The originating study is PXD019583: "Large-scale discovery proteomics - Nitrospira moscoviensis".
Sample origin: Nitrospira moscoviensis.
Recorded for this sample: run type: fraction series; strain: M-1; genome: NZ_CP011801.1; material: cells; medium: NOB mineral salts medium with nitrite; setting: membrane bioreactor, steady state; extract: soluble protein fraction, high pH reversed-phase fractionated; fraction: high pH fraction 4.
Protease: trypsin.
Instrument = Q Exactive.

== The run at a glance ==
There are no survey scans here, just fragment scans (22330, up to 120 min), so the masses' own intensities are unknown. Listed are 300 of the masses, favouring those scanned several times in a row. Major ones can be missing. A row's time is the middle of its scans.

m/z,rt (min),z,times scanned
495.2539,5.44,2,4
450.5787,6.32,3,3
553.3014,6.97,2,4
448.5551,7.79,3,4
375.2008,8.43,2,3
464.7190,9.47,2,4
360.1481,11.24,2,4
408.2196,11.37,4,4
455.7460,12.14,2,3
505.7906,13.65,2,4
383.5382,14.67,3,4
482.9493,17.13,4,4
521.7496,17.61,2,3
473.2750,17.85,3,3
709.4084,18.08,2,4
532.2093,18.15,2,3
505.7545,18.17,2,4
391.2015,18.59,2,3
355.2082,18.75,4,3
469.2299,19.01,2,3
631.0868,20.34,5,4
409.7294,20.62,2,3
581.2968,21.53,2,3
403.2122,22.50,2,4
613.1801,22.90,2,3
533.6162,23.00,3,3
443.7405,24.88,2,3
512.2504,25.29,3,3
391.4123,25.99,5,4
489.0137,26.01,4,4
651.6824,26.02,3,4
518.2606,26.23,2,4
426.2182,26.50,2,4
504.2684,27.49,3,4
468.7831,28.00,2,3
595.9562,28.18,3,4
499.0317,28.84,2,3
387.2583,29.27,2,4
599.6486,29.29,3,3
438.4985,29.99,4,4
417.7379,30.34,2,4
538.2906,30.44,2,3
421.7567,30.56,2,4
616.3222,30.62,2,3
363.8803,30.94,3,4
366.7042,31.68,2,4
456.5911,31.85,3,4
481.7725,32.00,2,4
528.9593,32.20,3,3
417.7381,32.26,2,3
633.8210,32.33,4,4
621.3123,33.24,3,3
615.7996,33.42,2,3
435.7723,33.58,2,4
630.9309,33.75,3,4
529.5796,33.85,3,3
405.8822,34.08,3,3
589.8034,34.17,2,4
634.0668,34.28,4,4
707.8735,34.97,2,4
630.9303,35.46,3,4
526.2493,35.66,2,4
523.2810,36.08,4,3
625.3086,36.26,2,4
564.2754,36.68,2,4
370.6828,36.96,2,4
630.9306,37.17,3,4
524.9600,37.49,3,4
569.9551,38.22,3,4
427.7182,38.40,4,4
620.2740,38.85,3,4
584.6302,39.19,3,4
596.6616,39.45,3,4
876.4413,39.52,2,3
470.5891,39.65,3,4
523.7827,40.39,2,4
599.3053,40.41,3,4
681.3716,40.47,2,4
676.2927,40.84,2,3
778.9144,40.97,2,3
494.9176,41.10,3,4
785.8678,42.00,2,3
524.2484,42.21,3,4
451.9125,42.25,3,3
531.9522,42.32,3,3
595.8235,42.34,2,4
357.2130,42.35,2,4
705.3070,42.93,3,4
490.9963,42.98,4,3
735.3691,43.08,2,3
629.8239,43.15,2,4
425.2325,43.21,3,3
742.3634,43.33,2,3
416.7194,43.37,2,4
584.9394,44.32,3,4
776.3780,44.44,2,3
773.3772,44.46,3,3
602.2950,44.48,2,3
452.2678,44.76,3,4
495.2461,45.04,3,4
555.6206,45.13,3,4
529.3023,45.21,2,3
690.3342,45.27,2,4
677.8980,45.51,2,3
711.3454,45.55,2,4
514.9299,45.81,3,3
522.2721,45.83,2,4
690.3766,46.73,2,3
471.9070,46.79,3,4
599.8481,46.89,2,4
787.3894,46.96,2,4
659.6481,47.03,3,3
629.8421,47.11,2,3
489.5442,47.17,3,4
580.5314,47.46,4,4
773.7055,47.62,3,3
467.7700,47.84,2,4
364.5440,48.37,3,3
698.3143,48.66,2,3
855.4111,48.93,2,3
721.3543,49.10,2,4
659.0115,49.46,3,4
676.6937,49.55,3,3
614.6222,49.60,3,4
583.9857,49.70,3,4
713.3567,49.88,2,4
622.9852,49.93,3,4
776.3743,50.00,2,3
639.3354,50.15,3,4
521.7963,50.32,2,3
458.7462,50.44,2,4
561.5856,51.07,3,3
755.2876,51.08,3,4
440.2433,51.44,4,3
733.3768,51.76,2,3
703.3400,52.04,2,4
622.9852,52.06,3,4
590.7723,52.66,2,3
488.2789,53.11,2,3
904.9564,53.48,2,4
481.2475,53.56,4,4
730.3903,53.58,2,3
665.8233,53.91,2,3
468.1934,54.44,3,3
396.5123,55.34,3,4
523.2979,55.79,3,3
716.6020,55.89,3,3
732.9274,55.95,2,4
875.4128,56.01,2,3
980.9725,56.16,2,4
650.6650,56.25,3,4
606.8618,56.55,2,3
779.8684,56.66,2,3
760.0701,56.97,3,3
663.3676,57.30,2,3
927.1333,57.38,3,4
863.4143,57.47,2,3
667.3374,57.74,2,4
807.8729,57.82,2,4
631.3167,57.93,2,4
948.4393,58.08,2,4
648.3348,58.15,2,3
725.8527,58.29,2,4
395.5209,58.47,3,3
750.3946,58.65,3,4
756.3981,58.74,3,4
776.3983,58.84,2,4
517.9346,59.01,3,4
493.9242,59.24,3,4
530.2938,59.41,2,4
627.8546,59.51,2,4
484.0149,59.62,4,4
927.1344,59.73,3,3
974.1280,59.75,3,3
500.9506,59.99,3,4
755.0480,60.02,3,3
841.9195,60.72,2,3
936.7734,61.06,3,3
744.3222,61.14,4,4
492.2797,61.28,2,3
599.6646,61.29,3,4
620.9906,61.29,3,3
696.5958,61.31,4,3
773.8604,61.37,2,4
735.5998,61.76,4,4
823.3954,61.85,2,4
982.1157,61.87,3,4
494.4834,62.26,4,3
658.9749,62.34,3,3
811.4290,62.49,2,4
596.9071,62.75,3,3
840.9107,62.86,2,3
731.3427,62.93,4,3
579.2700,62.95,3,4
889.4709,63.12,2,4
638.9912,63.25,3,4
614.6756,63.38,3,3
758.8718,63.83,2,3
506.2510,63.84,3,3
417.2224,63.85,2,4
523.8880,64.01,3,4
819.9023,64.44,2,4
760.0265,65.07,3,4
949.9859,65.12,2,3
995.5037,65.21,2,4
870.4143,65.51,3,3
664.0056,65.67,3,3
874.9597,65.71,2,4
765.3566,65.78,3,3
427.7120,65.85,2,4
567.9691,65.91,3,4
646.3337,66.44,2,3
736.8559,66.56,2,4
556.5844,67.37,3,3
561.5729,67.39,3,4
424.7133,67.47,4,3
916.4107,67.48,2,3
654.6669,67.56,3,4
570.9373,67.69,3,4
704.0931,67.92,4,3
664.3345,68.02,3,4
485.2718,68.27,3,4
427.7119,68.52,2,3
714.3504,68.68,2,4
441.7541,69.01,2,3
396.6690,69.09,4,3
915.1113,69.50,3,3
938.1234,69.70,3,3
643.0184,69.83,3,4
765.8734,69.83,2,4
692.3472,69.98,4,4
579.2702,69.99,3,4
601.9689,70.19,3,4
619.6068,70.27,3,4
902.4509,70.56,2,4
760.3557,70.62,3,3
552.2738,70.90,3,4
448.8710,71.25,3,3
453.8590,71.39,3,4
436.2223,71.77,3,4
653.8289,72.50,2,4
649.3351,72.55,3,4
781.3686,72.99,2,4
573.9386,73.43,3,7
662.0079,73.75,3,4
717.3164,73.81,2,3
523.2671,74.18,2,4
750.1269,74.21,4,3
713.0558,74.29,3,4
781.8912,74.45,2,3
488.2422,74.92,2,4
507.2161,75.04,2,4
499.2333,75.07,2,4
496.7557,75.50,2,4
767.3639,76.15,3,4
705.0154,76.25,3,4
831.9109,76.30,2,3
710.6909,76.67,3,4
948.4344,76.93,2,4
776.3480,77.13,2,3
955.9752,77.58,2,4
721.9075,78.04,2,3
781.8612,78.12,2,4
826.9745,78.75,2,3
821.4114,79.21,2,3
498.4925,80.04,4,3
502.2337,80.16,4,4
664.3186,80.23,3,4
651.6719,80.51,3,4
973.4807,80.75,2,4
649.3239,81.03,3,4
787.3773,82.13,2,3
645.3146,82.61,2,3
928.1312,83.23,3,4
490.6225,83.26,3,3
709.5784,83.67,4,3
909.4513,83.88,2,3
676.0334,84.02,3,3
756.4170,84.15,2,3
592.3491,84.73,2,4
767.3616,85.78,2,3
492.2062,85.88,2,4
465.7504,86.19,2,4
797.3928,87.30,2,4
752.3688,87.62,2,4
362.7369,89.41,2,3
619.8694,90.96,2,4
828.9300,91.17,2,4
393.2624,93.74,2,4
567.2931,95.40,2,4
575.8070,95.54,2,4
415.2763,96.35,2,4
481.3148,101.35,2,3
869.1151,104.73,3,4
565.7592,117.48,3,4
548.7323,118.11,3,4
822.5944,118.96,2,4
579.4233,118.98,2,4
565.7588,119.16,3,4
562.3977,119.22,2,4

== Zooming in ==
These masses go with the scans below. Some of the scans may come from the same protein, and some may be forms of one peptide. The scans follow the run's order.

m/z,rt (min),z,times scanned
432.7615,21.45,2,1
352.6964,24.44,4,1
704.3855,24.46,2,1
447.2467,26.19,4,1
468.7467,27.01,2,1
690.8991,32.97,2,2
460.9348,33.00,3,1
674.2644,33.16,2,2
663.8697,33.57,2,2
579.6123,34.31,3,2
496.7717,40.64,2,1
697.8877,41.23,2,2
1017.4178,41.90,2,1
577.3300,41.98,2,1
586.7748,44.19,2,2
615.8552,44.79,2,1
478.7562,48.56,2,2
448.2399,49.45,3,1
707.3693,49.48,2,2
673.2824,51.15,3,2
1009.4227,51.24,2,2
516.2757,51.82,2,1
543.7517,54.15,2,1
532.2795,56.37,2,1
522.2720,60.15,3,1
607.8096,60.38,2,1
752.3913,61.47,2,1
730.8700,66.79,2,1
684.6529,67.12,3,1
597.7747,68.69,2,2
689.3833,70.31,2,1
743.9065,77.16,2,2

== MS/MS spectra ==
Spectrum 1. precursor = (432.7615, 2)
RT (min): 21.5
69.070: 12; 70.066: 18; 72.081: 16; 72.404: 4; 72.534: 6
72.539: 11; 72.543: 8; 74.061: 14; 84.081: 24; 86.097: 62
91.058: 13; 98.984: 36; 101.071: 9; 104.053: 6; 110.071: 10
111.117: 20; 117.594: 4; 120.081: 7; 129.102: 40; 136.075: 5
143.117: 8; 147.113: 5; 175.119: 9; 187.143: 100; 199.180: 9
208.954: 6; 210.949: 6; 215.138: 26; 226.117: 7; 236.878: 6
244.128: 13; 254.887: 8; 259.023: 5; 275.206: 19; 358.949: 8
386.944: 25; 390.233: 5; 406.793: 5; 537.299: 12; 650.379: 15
Explained peaks: 147.113 is y1 +K; 275.206 is y2 +K; 390.233 is y3 +D; 537.299 is y4 +F; 650.379 is y5 +L; 215.138 is b2 +TL; 129.102 is y1-18; 74.061 is a1; 187.143 is a2; 244.128 is int DK; 84.081 is immonium K-17; 86.097 is immonium L/I; 120.081 is immonium F
Putative peptide: TLLFDKK (0.99)

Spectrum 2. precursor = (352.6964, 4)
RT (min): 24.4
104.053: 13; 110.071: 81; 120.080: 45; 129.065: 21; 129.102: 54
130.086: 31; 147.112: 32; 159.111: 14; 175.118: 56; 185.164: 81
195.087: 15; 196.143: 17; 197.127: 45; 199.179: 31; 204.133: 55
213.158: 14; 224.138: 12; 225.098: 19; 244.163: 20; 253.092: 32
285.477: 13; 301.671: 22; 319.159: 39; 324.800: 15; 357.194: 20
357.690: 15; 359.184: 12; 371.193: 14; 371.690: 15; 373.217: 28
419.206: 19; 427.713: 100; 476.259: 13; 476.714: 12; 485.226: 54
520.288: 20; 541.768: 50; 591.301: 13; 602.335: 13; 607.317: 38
Explained peaks: 175.118 is y1 +R; 602.335 is y5; 301.671 is y5^2; 359.184 is y6^2 +D; 427.713 is y7^2 +H; 285.477 is y7^3; 485.226 is y8^2 +D; 541.768 is y9^2 +I; 591.301 is y10^2 +V; 476.714 is y8-17^2; 199.179 is a2; 110.071 is immonium H
Putative peptide: ILVIDHDEAARR (0.99)

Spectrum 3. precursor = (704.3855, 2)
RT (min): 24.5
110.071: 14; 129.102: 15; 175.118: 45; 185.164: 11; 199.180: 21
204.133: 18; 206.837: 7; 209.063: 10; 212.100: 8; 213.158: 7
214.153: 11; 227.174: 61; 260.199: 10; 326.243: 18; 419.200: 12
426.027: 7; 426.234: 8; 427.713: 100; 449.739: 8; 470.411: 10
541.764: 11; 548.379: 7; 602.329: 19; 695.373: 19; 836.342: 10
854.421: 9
The same neutral mass as scan 2, in a different charge state and at about the same time. Recurring here: that scan's y1, y5, y7^2 and y9^2.
Explained peaks: 175.118 is y1 +R; 602.329 is y5; 854.421 is y7 +HD; 427.713 is y7^2; 541.764 is y9^2 +ID; 227.174 is b2 +IL; 326.243 is b3 +V; 419.200 is y7-17^2; 199.180 is a2; 695.373 is precursor-18^2; 185.164 is int LV-28; 213.158 is int LV; 110.071 is immonium H
Putative peptide: ILVIDHDEAARR (0.90)

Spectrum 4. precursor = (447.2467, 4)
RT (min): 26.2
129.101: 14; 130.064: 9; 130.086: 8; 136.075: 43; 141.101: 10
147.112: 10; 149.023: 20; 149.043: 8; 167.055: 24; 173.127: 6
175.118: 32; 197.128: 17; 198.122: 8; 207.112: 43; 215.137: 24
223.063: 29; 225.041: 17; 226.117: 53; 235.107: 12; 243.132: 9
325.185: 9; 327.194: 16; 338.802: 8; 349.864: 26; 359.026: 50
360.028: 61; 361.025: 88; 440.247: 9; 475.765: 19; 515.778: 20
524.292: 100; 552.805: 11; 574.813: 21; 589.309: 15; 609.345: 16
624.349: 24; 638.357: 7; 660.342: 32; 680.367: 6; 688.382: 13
Explained peaks: 175.118 is y1 +R; 609.345 is y5; 440.247 is y7^2 +NR; 475.765 is y8^2 +A; 524.292 is y9^2 +P; 349.864 is y9^3; 574.813 is y10^2 +T; 624.349 is y11^2 +V; 688.382 is y12^2 +Q; 243.132 is b2 +EL; 638.357 is b6; 589.309 is b11^2; 515.778 is y9-17^2; 215.137 is a2; 325.185 is int PQV
Putative peptide: ELAPQVTPANRPHTVR (0.99)

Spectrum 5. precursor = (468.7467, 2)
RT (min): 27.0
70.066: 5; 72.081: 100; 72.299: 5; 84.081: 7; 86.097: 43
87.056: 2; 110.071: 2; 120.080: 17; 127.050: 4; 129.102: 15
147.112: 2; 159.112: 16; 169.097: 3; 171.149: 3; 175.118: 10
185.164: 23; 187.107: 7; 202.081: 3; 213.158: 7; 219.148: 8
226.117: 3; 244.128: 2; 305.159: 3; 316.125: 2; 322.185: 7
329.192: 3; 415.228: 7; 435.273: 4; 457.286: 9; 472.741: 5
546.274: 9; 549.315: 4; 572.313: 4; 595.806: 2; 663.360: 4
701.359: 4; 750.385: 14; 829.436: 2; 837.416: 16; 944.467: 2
Explained peaks: 175.118 is y1 +R; 322.185 is y2 +F; 435.273 is y3 +I; 549.315 is y4 +N; 663.360 is y5 +N; 750.385 is y6 +S; 837.416 is y7 +S; 187.107 is b2 +VS; 305.159 is y2-17; 169.097 is b2-18; 159.112 is a2; 202.081 is int SN; 316.125 is int SNN; 72.081 is immonium V; 86.097 is immonium L/I; 87.056 is immonium N; 120.080 is immonium F
Putative peptide: VSSNNIFR (0.99)

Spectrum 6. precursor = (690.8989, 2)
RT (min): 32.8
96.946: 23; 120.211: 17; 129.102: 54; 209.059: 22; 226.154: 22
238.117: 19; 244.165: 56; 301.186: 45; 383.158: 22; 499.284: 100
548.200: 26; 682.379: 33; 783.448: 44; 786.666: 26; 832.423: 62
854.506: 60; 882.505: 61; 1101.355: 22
Explained peaks: 244.165 is y2 +PK; 301.186 is y3 +G; 499.284 is y5 +PT; 783.448 is b7; 882.505 is b8 +V; 129.102 is y1-18; 226.154 is y2-18; 682.379 is precursor-17^2
Putative peptide: RTNVQLAVPTGPK (0.90)

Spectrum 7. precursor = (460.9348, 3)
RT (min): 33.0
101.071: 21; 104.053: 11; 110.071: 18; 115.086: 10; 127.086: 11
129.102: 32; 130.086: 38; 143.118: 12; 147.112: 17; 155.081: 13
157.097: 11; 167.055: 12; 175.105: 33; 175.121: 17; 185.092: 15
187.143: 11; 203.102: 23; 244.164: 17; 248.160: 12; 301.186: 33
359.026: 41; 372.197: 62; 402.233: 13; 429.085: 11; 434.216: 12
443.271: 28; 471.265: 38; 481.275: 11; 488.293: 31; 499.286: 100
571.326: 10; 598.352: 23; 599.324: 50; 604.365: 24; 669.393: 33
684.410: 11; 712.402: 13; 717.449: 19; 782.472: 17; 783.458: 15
Same neutral mass as scan 6, in a different charge state and at about the same time. The peaks in common include that scan's y2, y3 and y5.
Explained peaks: 147.112 is y1 +K; 244.164 is y2 +P; 301.186 is y3 +G; 402.233 is y4 +T; 499.286 is y5 +P; 598.352 is y6 +V; 669.393 is y7 +A; 782.472 is y8 +L; 372.197 is b3 +RTN; 471.265 is b4 +V; 599.324 is b5 +Q; 712.402 is b6 +L; 129.102 is y1-18; 130.086 is y1-17; 481.275 is y5-18; 443.271 is a4; 571.326 is a5; 684.410 is a6; 127.086 is int GP-28; 155.081 is int GP; 101.071 is immonium Q
Putative peptide: RTNVQLAVPTGPK (0.99)

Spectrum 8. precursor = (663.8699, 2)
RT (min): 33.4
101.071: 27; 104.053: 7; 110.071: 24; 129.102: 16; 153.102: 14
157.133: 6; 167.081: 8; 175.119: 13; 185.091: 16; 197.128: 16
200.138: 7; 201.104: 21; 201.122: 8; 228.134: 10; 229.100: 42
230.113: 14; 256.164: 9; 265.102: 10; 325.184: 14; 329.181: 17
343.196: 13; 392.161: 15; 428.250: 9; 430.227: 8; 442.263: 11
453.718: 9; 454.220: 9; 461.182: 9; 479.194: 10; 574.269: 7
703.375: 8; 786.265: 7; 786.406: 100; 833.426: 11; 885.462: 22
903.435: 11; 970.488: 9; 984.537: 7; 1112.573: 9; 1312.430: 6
Explained peaks: 175.119 is y1 +R; 786.406 is y7; 885.462 is y8 +V; 984.537 is y9 +V; 343.196 is b3 +ITQ; 442.263 is b4 +V; 197.128 is b2-18; 325.184 is b3-18; 329.181 is int TQV; 428.250 is int TQVV; 101.071 is immonium Q
Putative peptide: ITQVVPVASQER (0.90)

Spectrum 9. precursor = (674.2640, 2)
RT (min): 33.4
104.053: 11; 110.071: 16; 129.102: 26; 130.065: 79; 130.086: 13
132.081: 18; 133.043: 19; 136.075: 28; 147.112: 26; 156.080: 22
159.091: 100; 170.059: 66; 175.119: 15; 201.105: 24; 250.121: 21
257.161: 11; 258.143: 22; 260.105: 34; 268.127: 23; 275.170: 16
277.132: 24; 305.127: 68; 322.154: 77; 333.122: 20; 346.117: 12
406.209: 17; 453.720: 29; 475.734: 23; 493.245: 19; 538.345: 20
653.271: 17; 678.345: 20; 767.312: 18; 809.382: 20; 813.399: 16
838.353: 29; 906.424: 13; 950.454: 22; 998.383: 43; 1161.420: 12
Explained peaks: 147.112 is y1 +K; 275.170 is y2 +Q; 406.209 is y3 +M; 493.245 is y4 +S; 653.271 is y5 +C(cam); 767.312 is y6 +N; 838.353 is y7 +A; 998.383 is y8 +C(cam); 129.102 is y1-18; 130.086 is y1-17; 257.161 is y2-18; 258.143 is y2-17; 322.154 is a2; 346.117 is int C(cam)AN; 104.053 is immonium M; 133.043 is immonium C(cam); 136.075 is immonium Y; 159.091 is immonium W
Putative peptide: WYC(cam)ANC(cam)SMQK (0.99)

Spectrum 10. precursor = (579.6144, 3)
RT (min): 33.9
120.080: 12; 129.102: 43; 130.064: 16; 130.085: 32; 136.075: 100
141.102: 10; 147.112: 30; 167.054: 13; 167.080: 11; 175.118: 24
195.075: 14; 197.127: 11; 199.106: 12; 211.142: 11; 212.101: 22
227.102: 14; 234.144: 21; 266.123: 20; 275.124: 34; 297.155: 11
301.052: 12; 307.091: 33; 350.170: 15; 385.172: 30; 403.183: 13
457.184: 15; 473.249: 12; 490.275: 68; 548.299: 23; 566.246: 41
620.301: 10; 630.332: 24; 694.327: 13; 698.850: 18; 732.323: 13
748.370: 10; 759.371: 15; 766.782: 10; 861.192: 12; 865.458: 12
Explained peaks: 147.112 is y1 +K; 234.144 is y2 +S; 620.301 is y5 +WEA; 748.370 is y6 +Q; 698.850 is y12^2; 212.101 is b2 +NP; 129.102 is y1-18; 130.085 is y1-17; 195.075 is b2-17
Putative peptide: NPEIQAAHQQWEASK (0.90)
Probable co-eluting peptide: HHQYPSYEGM(ox)PAFR (3+, m/z 579.26): 175.118 is y1; 275.124 is b2; 403.183 is b3; 490.275 is y4; 566.246 is b4; 694.327 is y6

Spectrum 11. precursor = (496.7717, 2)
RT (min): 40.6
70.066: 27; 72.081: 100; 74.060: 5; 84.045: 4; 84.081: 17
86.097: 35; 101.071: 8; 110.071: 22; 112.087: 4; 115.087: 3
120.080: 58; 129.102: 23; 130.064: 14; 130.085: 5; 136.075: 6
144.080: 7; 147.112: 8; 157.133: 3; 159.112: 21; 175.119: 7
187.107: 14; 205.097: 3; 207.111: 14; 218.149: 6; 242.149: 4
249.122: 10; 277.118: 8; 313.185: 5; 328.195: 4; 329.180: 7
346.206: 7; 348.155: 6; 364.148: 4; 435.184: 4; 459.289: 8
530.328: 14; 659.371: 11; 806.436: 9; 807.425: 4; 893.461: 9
Explained peaks: 147.112 is y1 +K; 218.149 is y2 +A; 346.206 is y3 +Q; 459.289 is y4 +L; 530.328 is y5 +A; 659.371 is y6 +E; 806.436 is y7 +F; 893.461 is y8 +S; 187.107 is b2 +VS; 129.102 is y1-18; 130.085 is y1-17; 328.195 is y3-18; 329.180 is y3-17; 159.112 is a2; 242.149 is int LQ; 249.122 is int FE-28; 277.118 is int FE; 313.185 is int ALQ; 348.155 is int FEA; 364.148 is int SFE; 435.184 is int SFEA; 72.081 is immonium V; 84.045 is immonium E-18; 84.081 is immonium K-17; 86.097 is immonium L/I; 101.071 is immonium Q; 120.080 is immonium F
Putative peptide: VSFEALQAK (0.99)

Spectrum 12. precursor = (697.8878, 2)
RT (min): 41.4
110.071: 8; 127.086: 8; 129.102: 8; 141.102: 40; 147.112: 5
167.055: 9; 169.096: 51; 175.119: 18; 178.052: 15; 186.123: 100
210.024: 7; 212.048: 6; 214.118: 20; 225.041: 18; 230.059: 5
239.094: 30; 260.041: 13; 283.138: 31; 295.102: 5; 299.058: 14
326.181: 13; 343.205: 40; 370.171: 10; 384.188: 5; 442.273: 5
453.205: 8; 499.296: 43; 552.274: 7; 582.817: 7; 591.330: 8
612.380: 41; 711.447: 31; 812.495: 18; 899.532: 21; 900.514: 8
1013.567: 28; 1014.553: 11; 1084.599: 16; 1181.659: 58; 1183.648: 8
Explained peaks: 175.119 is y1 +R; 343.205 is y3 +PA; 442.273 is y4 +V; 499.296 is y5 +G; 612.380 is y6 +I; 711.447 is y7 +V; 812.495 is y8 +T; 899.532 is y9 +S; 1013.567 is y10 +N; 1084.599 is y11 +A; 1181.659 is y12 +P; 591.330 is y12^2; 214.118 is b2 +NV; 326.181 is y3-17; 582.817 is y12-17^2; 186.123 is a2; 141.102 is int PA-28; 169.096 is int PA; 283.138 is int PAN; 370.171 is int PANS
Putative peptide: NVPANSTVIGVPAR (0.99)

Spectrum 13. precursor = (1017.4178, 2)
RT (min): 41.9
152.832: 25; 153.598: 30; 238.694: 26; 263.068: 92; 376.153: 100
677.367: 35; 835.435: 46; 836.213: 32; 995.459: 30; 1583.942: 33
Explained peaks: 677.367 is y7; 835.435 is y9 +GT; 995.459 is y10 +C(cam); 263.068 is b2 +M(ox)D; 376.153 is b3 +L
Putative peptide: M(ox)DLSSGSC(cam)NAC(cam)GTGGTALMK (0.90)

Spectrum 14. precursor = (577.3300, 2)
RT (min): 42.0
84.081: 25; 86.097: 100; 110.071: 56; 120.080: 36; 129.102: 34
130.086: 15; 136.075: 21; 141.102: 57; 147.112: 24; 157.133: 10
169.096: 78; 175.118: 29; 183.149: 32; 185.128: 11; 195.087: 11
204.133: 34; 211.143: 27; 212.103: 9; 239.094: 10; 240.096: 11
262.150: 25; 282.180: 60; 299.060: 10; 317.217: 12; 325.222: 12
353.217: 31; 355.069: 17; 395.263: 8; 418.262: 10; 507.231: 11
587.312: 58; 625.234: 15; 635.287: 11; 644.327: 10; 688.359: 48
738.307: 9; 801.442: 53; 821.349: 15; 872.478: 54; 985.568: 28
Explained peaks: 175.118 is y1 +R; 262.150 is y2 +S; 587.312 is y5 +PVE; 688.359 is y6 +T; 801.442 is y7 +L; 872.478 is y8 +A; 985.568 is y9 +L; 169.096 is b2 +AP; 282.180 is b3 +L; 353.217 is b4 +A; 141.102 is a2; 325.222 is a4; 157.133 is int LA-28; 183.149 is int PL-28; 185.128 is int LA; 211.143 is int PL; 395.263 is int PLAL; 86.097 is immonium L/I
Putative peptide: APLALTPVESR (0.99)

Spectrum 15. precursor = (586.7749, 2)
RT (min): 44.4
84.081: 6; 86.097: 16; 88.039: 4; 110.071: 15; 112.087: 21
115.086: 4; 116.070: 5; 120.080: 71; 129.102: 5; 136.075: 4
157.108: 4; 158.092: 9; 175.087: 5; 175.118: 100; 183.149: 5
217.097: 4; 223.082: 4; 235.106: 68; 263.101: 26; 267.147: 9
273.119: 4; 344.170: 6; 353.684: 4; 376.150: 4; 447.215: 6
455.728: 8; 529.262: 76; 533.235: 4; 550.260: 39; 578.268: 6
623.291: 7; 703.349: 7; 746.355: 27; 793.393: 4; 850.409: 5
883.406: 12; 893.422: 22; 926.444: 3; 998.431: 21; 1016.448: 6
Explained peaks: 175.118 is y1 +R; 550.260 is y4 +PYD; 353.684 is y5^2 +R; 455.728 is y7^2 +FG; 529.262 is y8^2 +F; 263.101 is b2 +DF; 623.291 is b5 +FGR; 883.406 is b7 +PY; 998.431 is b8 +D; 157.108 is y1-18; 158.092 is y1-17; 273.119 is y2-17; 533.235 is y4-17; 746.355 is y6-17; 893.422 is y7-17; 447.215 is y7-17^2; 88.039 is a1; 235.106 is a2; 578.268 is precursor-17^2; 376.150 is int PYD; 112.087 is immonium R-17; 120.080 is immonium F; 136.075 is immonium Y
Putative peptide: DFFGRPYDR (0.99)

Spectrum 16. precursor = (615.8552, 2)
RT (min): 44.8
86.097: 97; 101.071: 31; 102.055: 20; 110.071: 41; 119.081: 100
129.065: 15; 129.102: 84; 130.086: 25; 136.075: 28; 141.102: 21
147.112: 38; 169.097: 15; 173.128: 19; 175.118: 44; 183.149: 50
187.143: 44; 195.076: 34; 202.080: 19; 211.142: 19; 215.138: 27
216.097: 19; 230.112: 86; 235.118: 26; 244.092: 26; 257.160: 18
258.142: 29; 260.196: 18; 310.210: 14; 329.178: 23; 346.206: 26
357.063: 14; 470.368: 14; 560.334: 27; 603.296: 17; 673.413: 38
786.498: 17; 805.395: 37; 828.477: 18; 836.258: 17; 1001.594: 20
Explained peaks: 147.112 is y1 +K; 346.206 is y3 +AQ; 560.334 is y5 +TL; 673.413 is y6 +L; 786.498 is y7 +I; 1001.594 is y9 +NT; 230.112 is b2 +TQ; 129.102 is y1-18; 130.086 is y1-17; 257.160 is y2-18; 258.142 is y2-17; 329.178 is y3-17; 86.097 is immonium L/I; 101.071 is immonium Q
Putative peptide: TQNTILTLAQK (0.99)

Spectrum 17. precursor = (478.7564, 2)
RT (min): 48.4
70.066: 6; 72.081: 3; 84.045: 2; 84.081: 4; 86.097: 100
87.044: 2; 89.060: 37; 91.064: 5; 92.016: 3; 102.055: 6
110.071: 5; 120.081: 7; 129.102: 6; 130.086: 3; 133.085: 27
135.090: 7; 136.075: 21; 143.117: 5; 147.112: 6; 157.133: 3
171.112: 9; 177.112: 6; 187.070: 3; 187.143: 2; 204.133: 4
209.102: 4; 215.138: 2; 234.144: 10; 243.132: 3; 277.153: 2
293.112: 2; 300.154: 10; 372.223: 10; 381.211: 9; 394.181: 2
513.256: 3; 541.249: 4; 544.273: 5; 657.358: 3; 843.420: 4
Explained peaks: 147.112 is y1 +K; 234.144 is y2 +S; 381.211 is y3 +F; 544.273 is y4 +Y; 657.358 is y5 +L; 843.420 is y7 +GE; 171.112 is b2 +LG; 300.154 is b3 +E; 129.102 is y1-18; 130.086 is y1-17; 143.117 is a2; 187.070 is int GE; 215.138 is int EL-28; 243.132 is int EL; 277.153 is int LY; 84.045 is immonium E-18; 84.081 is immonium K-17; 86.097 is immonium L/I; 102.055 is immonium E; 120.081 is immonium F; 136.075 is immonium Y
Putative peptide: LGELYFSK (0.99)

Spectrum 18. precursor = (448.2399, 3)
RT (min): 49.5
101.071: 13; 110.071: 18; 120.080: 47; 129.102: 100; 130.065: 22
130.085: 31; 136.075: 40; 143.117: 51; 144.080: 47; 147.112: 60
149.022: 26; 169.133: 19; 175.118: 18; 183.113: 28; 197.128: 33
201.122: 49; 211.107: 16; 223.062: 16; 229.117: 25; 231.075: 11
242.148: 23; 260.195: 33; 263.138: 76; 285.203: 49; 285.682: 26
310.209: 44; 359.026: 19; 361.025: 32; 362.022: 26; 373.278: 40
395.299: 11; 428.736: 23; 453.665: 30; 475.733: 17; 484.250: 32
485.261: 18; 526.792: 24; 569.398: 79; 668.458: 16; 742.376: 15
Explained peaks: 263.138 is y2 +PF; 742.376 is b6; 484.250 is b8^2 +PQ; 475.733 is b8-17^2; 101.071 is immonium Q; 120.080 is immonium F
Putative peptide: KLDNRDPQLPF (0.90)

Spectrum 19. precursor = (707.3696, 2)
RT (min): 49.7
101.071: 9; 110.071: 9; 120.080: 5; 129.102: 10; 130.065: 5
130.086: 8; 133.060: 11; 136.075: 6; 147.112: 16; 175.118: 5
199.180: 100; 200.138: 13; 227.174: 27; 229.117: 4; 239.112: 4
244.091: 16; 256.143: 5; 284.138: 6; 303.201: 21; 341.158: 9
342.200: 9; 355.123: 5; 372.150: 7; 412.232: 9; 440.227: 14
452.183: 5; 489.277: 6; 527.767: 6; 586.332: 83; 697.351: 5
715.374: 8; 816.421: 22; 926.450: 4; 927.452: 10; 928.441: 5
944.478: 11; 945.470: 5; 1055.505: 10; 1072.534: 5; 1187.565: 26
Explained peaks: 147.112 is y1 +K; 303.201 is y3 +GV; 489.277 is y4 +W; 586.332 is y5 +P; 715.374 is y6 +E; 816.421 is y7 +T; 944.478 is y8 +Q; 1072.534 is y9 +Q; 1187.565 is y10 +D; 227.174 is b2 +II; 342.200 is b3 +D; 129.102 is y1-18; 130.086 is y1-17; 927.452 is y8-17; 1055.505 is y9-17; 527.767 is y9-18^2; 199.180 is a2; 229.117 is int ID; 244.091 is int DQ; 256.143 is int PW-28; 284.138 is int PW; 341.158 is int PWG; 372.150 is int DQQ; 440.227 is int PWGV; 101.071 is immonium Q
Putative peptide: IIDQQTEPWGVK (0.99)

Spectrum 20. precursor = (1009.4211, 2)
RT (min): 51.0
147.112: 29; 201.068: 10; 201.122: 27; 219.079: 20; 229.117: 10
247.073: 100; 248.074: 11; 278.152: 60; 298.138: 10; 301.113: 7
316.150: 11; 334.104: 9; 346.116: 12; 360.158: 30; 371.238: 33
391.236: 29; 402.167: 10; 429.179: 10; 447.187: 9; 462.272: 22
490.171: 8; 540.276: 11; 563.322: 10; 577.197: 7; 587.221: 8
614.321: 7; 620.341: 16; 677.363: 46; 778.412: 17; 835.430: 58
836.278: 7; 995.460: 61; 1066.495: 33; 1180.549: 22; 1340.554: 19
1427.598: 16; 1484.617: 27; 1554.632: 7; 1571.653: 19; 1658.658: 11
Relative to scan 13, this peptide measures about 15.99 Da lighter. Recurring here: scan 13's y7, y9 and y10. Shifted by that mass: that scan's b2 to 247.073, b3 to 360.158.
Explained peaks: 147.112 is y1 +K; 278.152 is y2 +M; 391.236 is y3 +L; 462.272 is y4 +A; 563.322 is y5 +T; 620.341 is y6 +G; 677.363 is y7 +G; 778.412 is y8 +T; 835.430 is y9 +G; 995.460 is y10 +C(cam); 1066.495 is y11 +A; 1180.549 is y12 +N; 1427.598 is y14 +SC(cam); 1484.617 is y15 +G; 1571.653 is y16 +S; 247.073 is b2 +MD; 360.158 is b3 +L; 447.187 is b4 +S; 1554.632 is y16-17; 429.179 is b4-18; 219.079 is a2; 201.122 is int LS; 229.117 is int DL; 298.138 is int DLS-18; 316.150 is int DLS; 346.116 is int C(cam)NA
Putative peptide: MDLSSGSC(cam)NAC(cam)GTGGTALMK (0.99)

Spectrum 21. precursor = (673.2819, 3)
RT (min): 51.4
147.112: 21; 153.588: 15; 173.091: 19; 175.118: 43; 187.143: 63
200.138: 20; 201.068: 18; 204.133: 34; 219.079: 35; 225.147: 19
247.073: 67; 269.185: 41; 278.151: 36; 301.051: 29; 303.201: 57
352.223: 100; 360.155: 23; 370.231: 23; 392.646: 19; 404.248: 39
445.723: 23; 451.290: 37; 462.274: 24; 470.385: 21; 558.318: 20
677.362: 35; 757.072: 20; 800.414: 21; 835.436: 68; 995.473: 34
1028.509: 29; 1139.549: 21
Same neutral mass as scan 20, at another charge and at about the same time. Shared peaks include scan 20's b2, b3, y1, y2, y4, y7, y9 and y10.
Explained peaks: 147.112 is y1 +K; 278.151 is y2 +M; 462.274 is y4 +AL; 677.362 is y7 +GGT; 835.436 is y9 +GT; 995.473 is y10 +C(cam); 247.073 is b2 +MD; 360.155 is b3 +L; 219.079 is a2
Putative peptide: MDLSSGSC(cam)NAC(cam)GTGGTALMK (0.90)

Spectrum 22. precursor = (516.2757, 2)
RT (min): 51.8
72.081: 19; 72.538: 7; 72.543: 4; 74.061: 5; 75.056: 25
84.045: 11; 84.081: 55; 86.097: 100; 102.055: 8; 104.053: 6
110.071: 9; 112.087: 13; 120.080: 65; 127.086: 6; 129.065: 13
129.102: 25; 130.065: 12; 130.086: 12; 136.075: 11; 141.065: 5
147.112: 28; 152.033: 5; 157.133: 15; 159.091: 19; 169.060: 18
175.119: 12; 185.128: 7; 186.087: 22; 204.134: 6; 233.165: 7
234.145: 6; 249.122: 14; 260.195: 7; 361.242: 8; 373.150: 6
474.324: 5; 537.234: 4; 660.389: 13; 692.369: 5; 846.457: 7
Explained peaks: 147.112 is y1 +K; 260.195 is y2 +L; 361.242 is y3 +T; 474.324 is y4 +I; 660.389 is y6 +GE; 846.457 is y7 +W; 186.087 is b2 +GQ; 129.102 is y1-18; 130.086 is y1-17; 169.060 is b2-17; 373.150 is int WGE; 74.061 is immonium T; 84.045 is immonium E-18; 84.081 is immonium K-17; 86.097 is immonium L/I; 102.055 is immonium E; 159.091 is immonium W
Putative peptide: GQWGEITLK (0.99)

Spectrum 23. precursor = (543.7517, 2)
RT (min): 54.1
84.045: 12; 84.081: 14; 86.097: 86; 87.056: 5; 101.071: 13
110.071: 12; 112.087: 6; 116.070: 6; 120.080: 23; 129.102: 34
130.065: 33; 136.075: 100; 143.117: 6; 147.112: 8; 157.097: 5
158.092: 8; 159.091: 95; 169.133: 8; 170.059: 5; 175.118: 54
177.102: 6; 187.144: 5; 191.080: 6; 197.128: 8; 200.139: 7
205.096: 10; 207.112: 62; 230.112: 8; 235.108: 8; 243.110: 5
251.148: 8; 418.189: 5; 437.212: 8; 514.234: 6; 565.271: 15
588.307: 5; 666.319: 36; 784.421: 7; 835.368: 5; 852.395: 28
Explained peaks: 175.118 is y1 +R; 437.212 is y3 +FD; 565.271 is y4 +Q; 666.319 is y5 +T; 852.395 is y6 +W; 235.108 is b2 +AY; 158.092 is y1-17; 835.368 is y6-17; 418.189 is y6-17^2; 207.112 is a2; 230.112 is int TQ; 84.045 is immonium Q-17; 101.071 is immonium Q; 112.087 is immonium R-17; 120.080 is immonium F; 136.075 is immonium Y; 159.091 is immonium W
Putative peptide: AYWTQFDR (0.99)

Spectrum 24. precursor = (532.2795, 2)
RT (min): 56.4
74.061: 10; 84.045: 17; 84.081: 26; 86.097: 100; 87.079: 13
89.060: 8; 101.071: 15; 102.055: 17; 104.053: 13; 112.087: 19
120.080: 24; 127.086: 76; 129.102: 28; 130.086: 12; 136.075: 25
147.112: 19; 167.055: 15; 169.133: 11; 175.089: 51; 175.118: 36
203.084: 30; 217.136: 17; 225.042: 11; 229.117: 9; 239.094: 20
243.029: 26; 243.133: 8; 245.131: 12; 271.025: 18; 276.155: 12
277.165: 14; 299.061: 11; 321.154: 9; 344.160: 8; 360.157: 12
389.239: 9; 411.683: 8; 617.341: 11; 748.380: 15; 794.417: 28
Explained peaks: 147.112 is y1 +K; 276.155 is y2 +E; 389.239 is y3 +L; 617.341 is y5 +VE; 748.380 is y6 +M; 203.084 is b2 +AM; 129.102 is y1-18; 130.086 is y1-17; 175.089 is a2; 360.157 is int MVE; 84.045 is immonium E-18; 84.081 is immonium K-17; 86.097 is immonium L/I; 102.055 is immonium E; 104.053 is immonium M
Putative peptide: AMLMVELEK (0.99)

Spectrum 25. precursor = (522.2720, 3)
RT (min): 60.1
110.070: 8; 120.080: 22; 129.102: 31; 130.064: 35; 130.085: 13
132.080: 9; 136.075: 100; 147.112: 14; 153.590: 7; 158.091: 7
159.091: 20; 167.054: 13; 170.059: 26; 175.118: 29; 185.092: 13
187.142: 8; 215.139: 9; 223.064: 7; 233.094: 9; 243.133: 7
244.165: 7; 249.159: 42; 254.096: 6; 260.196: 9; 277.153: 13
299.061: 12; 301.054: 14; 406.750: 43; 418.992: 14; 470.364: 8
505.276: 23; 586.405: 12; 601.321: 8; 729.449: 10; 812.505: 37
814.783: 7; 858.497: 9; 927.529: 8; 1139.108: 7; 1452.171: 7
Explained peaks: 175.118 is y1 +R; 586.405 is y5; 812.505 is y7 +PE; 406.750 is y7^2; 927.529 is y8 +D; 277.153 is b2 +YL; 158.091 is y1-17; 249.159 is a2; 215.139 is int LE-28; 233.094 is int MT; 243.133 is int LE; 136.075 is immonium Y
Putative peptide: YLEMTDPEGLKLR (0.80)

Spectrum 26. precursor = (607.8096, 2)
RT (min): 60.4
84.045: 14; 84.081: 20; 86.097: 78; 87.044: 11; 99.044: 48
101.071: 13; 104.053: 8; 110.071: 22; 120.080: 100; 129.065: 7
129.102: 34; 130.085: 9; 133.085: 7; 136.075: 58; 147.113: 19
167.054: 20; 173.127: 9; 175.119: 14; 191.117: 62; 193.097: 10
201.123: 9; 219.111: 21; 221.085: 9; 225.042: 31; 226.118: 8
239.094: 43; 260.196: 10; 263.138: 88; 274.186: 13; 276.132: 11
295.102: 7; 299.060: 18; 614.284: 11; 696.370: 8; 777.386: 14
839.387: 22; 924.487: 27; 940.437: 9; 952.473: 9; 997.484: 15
Explained peaks: 263.138 is y2 +PF; 614.284 is b5; 839.387 is b7 +PQ; 952.473 is b8 +L; 201.123 is a2; 924.487 is a8; 84.045 is immonium Q-17; 86.097 is immonium L/I; 101.071 is immonium Q; 120.080 is immonium F
Putative peptide: LDNRDPQLPF (0.90)

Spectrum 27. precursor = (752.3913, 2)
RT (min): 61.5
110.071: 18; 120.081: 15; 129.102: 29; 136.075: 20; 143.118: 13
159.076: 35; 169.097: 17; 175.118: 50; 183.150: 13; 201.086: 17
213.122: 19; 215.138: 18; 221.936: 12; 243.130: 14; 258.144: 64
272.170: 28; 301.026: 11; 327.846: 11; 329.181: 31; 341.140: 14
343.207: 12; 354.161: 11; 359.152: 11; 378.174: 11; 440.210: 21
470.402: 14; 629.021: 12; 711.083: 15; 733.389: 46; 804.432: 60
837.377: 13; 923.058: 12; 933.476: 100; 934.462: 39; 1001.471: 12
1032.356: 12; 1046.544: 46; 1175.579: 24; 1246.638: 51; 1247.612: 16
Explained peaks: 175.118 is y1 +R; 272.170 is y2 +P; 343.207 is y3 +A; 733.389 is y7; 804.432 is y8 +A; 933.476 is y9 +E; 1046.544 is y10 +I; 1246.638 is y12 +AE; 159.076 is b2 +TG; 258.144 is b3 +V; 329.181 is b4 +A; 440.210 is b5-18; 169.097 is int AP; 201.086 is int AE; 120.081 is immonium F
Putative peptide: TGVAEIEAGSFVAPR (0.99)

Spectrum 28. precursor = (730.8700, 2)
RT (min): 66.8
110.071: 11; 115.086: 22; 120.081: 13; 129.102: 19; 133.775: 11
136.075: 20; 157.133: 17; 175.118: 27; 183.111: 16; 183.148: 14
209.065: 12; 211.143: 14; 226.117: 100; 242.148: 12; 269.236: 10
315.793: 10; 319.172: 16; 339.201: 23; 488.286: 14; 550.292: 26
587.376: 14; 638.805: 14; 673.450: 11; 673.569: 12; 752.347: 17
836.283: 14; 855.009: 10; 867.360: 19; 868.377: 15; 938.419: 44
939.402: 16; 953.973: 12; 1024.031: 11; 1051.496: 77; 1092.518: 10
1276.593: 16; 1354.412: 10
Explained peaks: 175.118 is y1 +R; 550.292 is y4 +EVF; 752.347 is y6 +SD; 938.419 is y8 +AD; 1051.496 is y9 +L; 1276.593 is y11 +PQ; 638.805 is y11^2; 157.133 is a2; 339.201 is int IPQ; 120.081 is immonium F
Putative peptide: AIPQLADSDEVFR (0.99)

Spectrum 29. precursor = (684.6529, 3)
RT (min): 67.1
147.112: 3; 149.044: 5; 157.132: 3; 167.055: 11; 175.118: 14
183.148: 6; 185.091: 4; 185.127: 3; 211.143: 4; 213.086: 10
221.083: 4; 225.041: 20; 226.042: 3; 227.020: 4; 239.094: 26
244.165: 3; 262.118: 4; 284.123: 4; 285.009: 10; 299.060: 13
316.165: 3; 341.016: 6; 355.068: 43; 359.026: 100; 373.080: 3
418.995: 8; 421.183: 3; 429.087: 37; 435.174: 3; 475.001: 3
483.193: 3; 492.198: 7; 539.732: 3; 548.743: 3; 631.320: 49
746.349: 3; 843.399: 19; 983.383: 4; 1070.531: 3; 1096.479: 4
Explained peaks: 175.118 is y1 +R; 421.183 is y3 +MD; 631.320 is y5 +PI; 316.165 is y5^2; 746.349 is y6 +D; 843.399 is y7 +P; 1070.531 is y9 +NI; 211.143 is b2 +LP; 1096.479 is b10; 548.743 is b10^2; 539.732 is b10-18^2; 183.148 is a2; 284.123 is int PDA
Putative peptide: LPDATMDHTNIPDPIMDR (0.90)

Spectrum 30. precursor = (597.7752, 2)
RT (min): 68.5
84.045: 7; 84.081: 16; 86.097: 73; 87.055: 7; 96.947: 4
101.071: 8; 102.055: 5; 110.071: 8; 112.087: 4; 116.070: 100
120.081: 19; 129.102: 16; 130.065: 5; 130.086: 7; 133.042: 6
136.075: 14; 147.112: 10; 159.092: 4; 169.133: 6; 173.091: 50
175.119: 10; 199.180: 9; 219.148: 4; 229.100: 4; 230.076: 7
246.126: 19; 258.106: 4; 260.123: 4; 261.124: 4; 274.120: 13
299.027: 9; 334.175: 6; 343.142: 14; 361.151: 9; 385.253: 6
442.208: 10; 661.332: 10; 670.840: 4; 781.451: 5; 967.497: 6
Explained peaks: 116.070 is y1 +P; 173.091 is y2 +G; 260.123 is y3 +S; 274.120 is b2 +C(cam)L; 361.151 is b3 +S; 343.142 is b3-18; 442.208 is b4-18; 133.042 is a1; 246.126 is a2; 230.076 is int ND; 334.175 is int SVF; 86.097 is immonium L/I; 87.055 is immonium N; 120.081 is immonium F
Putative peptide: C(cam)LSVFVNDSGP (0.99)

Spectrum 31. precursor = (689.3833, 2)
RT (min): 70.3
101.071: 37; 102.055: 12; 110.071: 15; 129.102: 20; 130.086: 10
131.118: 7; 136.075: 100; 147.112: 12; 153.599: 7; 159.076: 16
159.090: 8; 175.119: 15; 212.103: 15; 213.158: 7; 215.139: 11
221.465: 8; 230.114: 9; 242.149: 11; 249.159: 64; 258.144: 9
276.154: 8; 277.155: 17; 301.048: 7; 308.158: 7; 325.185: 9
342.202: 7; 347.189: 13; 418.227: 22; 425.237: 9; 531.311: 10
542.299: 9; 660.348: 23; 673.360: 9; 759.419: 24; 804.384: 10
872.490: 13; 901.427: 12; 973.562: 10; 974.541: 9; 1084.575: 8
Explained peaks: 147.112 is y1 +K; 276.154 is y2 +E; 347.189 is y3 +A; 418.227 is y4 +A; 531.311 is y5 +I; 660.348 is y6 +E; 759.419 is y7 +V; 872.490 is y8 +L; 973.562 is y9 +T; 277.155 is b2 +YL; 129.102 is y1-18; 130.086 is y1-17; 258.144 is y2-18; 1084.575 is y10-17; 542.299 is y10-18^2; 249.159 is a2; 212.103 is int QT-18; 213.158 is int LV; 215.139 is int TL; 230.114 is int QT; 242.149 is int LQ; 342.202 is int LVE; 101.071 is immonium Q; 102.055 is immonium E; 136.075 is immonium Y
Putative peptide: YLQTLVEIAAEK (0.99)

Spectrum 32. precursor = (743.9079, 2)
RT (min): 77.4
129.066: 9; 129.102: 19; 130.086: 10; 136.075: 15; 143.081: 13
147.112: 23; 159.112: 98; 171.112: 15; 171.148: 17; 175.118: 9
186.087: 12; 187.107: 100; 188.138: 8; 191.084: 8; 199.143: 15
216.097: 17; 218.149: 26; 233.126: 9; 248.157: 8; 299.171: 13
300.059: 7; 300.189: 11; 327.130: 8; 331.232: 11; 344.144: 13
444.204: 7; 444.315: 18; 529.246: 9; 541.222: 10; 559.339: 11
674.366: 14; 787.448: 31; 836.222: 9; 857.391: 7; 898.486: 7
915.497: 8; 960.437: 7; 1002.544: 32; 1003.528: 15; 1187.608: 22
Explained peaks: 147.112 is y1 +K; 218.149 is y2 +A; 331.232 is y3 +L; 444.315 is y4 +L; 559.339 is y5 +D; 674.366 is y6 +D; 787.448 is y7 +L; 915.497 is y8 +Q; 1002.544 is y9 +S; 1187.608 is y11 +GQ; 187.107 is b2 +SV; 300.189 is b3 +L; 129.102 is y1-18; 130.086 is y1-17; 898.486 is y8-17; 159.112 is a2; 171.112 is int LG; 186.087 is int GQ; 216.097 is int QS; 299.171 is int LGQ; 344.144 is int LDD; 444.204 is int SQLD
Putative peptide: SVLGQSQLDDLLAK (0.99)

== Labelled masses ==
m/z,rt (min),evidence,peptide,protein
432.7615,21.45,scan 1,TLLFDKK,nuoI
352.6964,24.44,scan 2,ILVIDHDEAARR,Response regulatory domain-containing protein (A0A0K2GHK2)
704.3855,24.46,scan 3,ILVIDHDEAARR,Response regulatory domain-containing protein (A0A0K2GHK2)
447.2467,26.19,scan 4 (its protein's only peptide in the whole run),ELAPQVTPANRPHTVR,Uncharacterized protein (A0A0K2GHF9) (rests on one peptide)
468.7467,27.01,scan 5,VSSNNIFR,HTH cro/C1-type domain-containing protein (A0A0K2GBW7)
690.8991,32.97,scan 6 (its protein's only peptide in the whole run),RTNVQLAVPTGPK,dapF (rests on one peptide)
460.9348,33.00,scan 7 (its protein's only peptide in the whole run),RTNVQLAVPTGPK,dapF (rests on one peptide)
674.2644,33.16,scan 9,WYC(cam)ANC(cam)SMQK,Uncharacterized protein (A0A0K2G9N3)
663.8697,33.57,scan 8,ITQVVPVASQER,nuoM
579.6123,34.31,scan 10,NPEIQAAHQQWEASK,Putative heavy metal efflux pump protein CzcC (A0A0K2GFD8)
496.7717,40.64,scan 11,VSFEALQAK,Putative DNA recombination protein RmuC (A0A0K2G795)
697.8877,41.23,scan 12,NVPANSTVIGVPAR,cysE
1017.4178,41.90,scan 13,M(ox)DLSSGSC(cam)NAC(cam)GTGGTALMK,Uncharacterized protein (A0A0K2G9N3)
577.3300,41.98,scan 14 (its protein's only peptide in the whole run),APLALTPVESR,rlmN (rests on one peptide)
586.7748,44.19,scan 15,DFFGRPYDR,Uncharacterized protein (A0A0K2G9N3)
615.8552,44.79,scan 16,TQNTILTLAQK,Putative heavy metal efflux pump protein CzcC (A0A0K2GFD8)
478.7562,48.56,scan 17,LGELYFSK,Uncharacterized protein (A0A0K2GHC3)
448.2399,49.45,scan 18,KLDNRDPQLPF,cysE
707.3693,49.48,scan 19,IIDQQTEPWGVK,Protein QmcA (A0A0K2G754)
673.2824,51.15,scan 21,MDLSSGSC(cam)NAC(cam)GTGGTALMK,Uncharacterized protein (A0A0K2G9N3)
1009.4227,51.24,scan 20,MDLSSGSC(cam)NAC(cam)GTGGTALMK,Uncharacterized protein (A0A0K2G9N3)
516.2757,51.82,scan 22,GQWGEITLK,Putative DNA recombination protein RmuC (A0A0K2G795)
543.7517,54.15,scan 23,AYWTQFDR,Putative DNA recombination protein RmuC (A0A0K2G795)
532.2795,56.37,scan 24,AMLMVELEK,HTH cro/C1-type domain-containing protein (A0A0K2GBW7)
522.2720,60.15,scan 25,YLEMTDPEGLKLR (uncertain),"nuoM, if the peptide is right"
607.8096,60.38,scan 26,LDNRDPQLPF,cysE
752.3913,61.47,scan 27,TGVAEIEAGSFVAPR,Hmgcll
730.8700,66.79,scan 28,AIPQLADSDEVFR,Hmgcll
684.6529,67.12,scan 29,LPDATMDHTNIPDPIMDR,cysE
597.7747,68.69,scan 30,C(cam)LSVFVNDSGP,Response regulatory domain-containing protein (A0A0K2GHK2)
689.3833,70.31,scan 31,YLQTLVEIAAEK,Protein QmcA (A0A0K2G754)
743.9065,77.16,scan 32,SVLGQSQLDDLLAK,Protein QmcA (A0A0K2G754)

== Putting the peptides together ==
- Scans 2, 3 and 30: 2 peptides of Response regulatory domain-containing protein (NITMOv2_4041, A0A0K2GHK2). These scans cover residues 60-71 and 173-183 of its 183 residues.
- Scans 5 and 24: 2 peptides of HTH cro/C1-type domain-containing protein (NITMOv2_2029, A0A0K2GBW7). These scans cover residues 5-12 and 28-36 of its 95 residues.
- Scans 9, 13, 15, 20 and 21: 3 peptides of Uncharacterized protein (NITMOv2_1138, A0A0K2G9N3). These scans cover residues 1-20, 26-34 and 45-54 of its 127 residues.
- Scans 10 and 16: 2 peptides of Putative heavy metal efflux pump protein CzcC (NITMOv2_2911, A0A0K2GFD8). These scans cover residues 46-60 and 94-104 of its 424 residues.
- Scans 11, 22 and 23: 3 peptides of Putative DNA recombination protein RmuC (NITMOv2_0415, A0A0K2G795). These scans cover residues 135-143, 219-227 and 313-320 of its 465 residues.
- Scans 12, 18, 26 and 29: 4 peptides of Serine acetyltransferase (cysE, A0A0K2GG70). These scans cover residues 153-166, 175-192 and 206-216 of its 216 residues.
- Scans 19, 31 and 32: 3 peptides of Protein QmcA (NITMOv2_0375, A0A0K2G754). These scans cover residues 121-134, 145-156 and 220-231 of its 254 residues.
- Scans 27 and 28: 2 peptides of 3-hydroxymethyl-3-methylglutaryl-CoA lyase, cytoplasmic (Hmgcll, A0A0K2G6L9). These scans cover residues 72-99 of its 339 residues.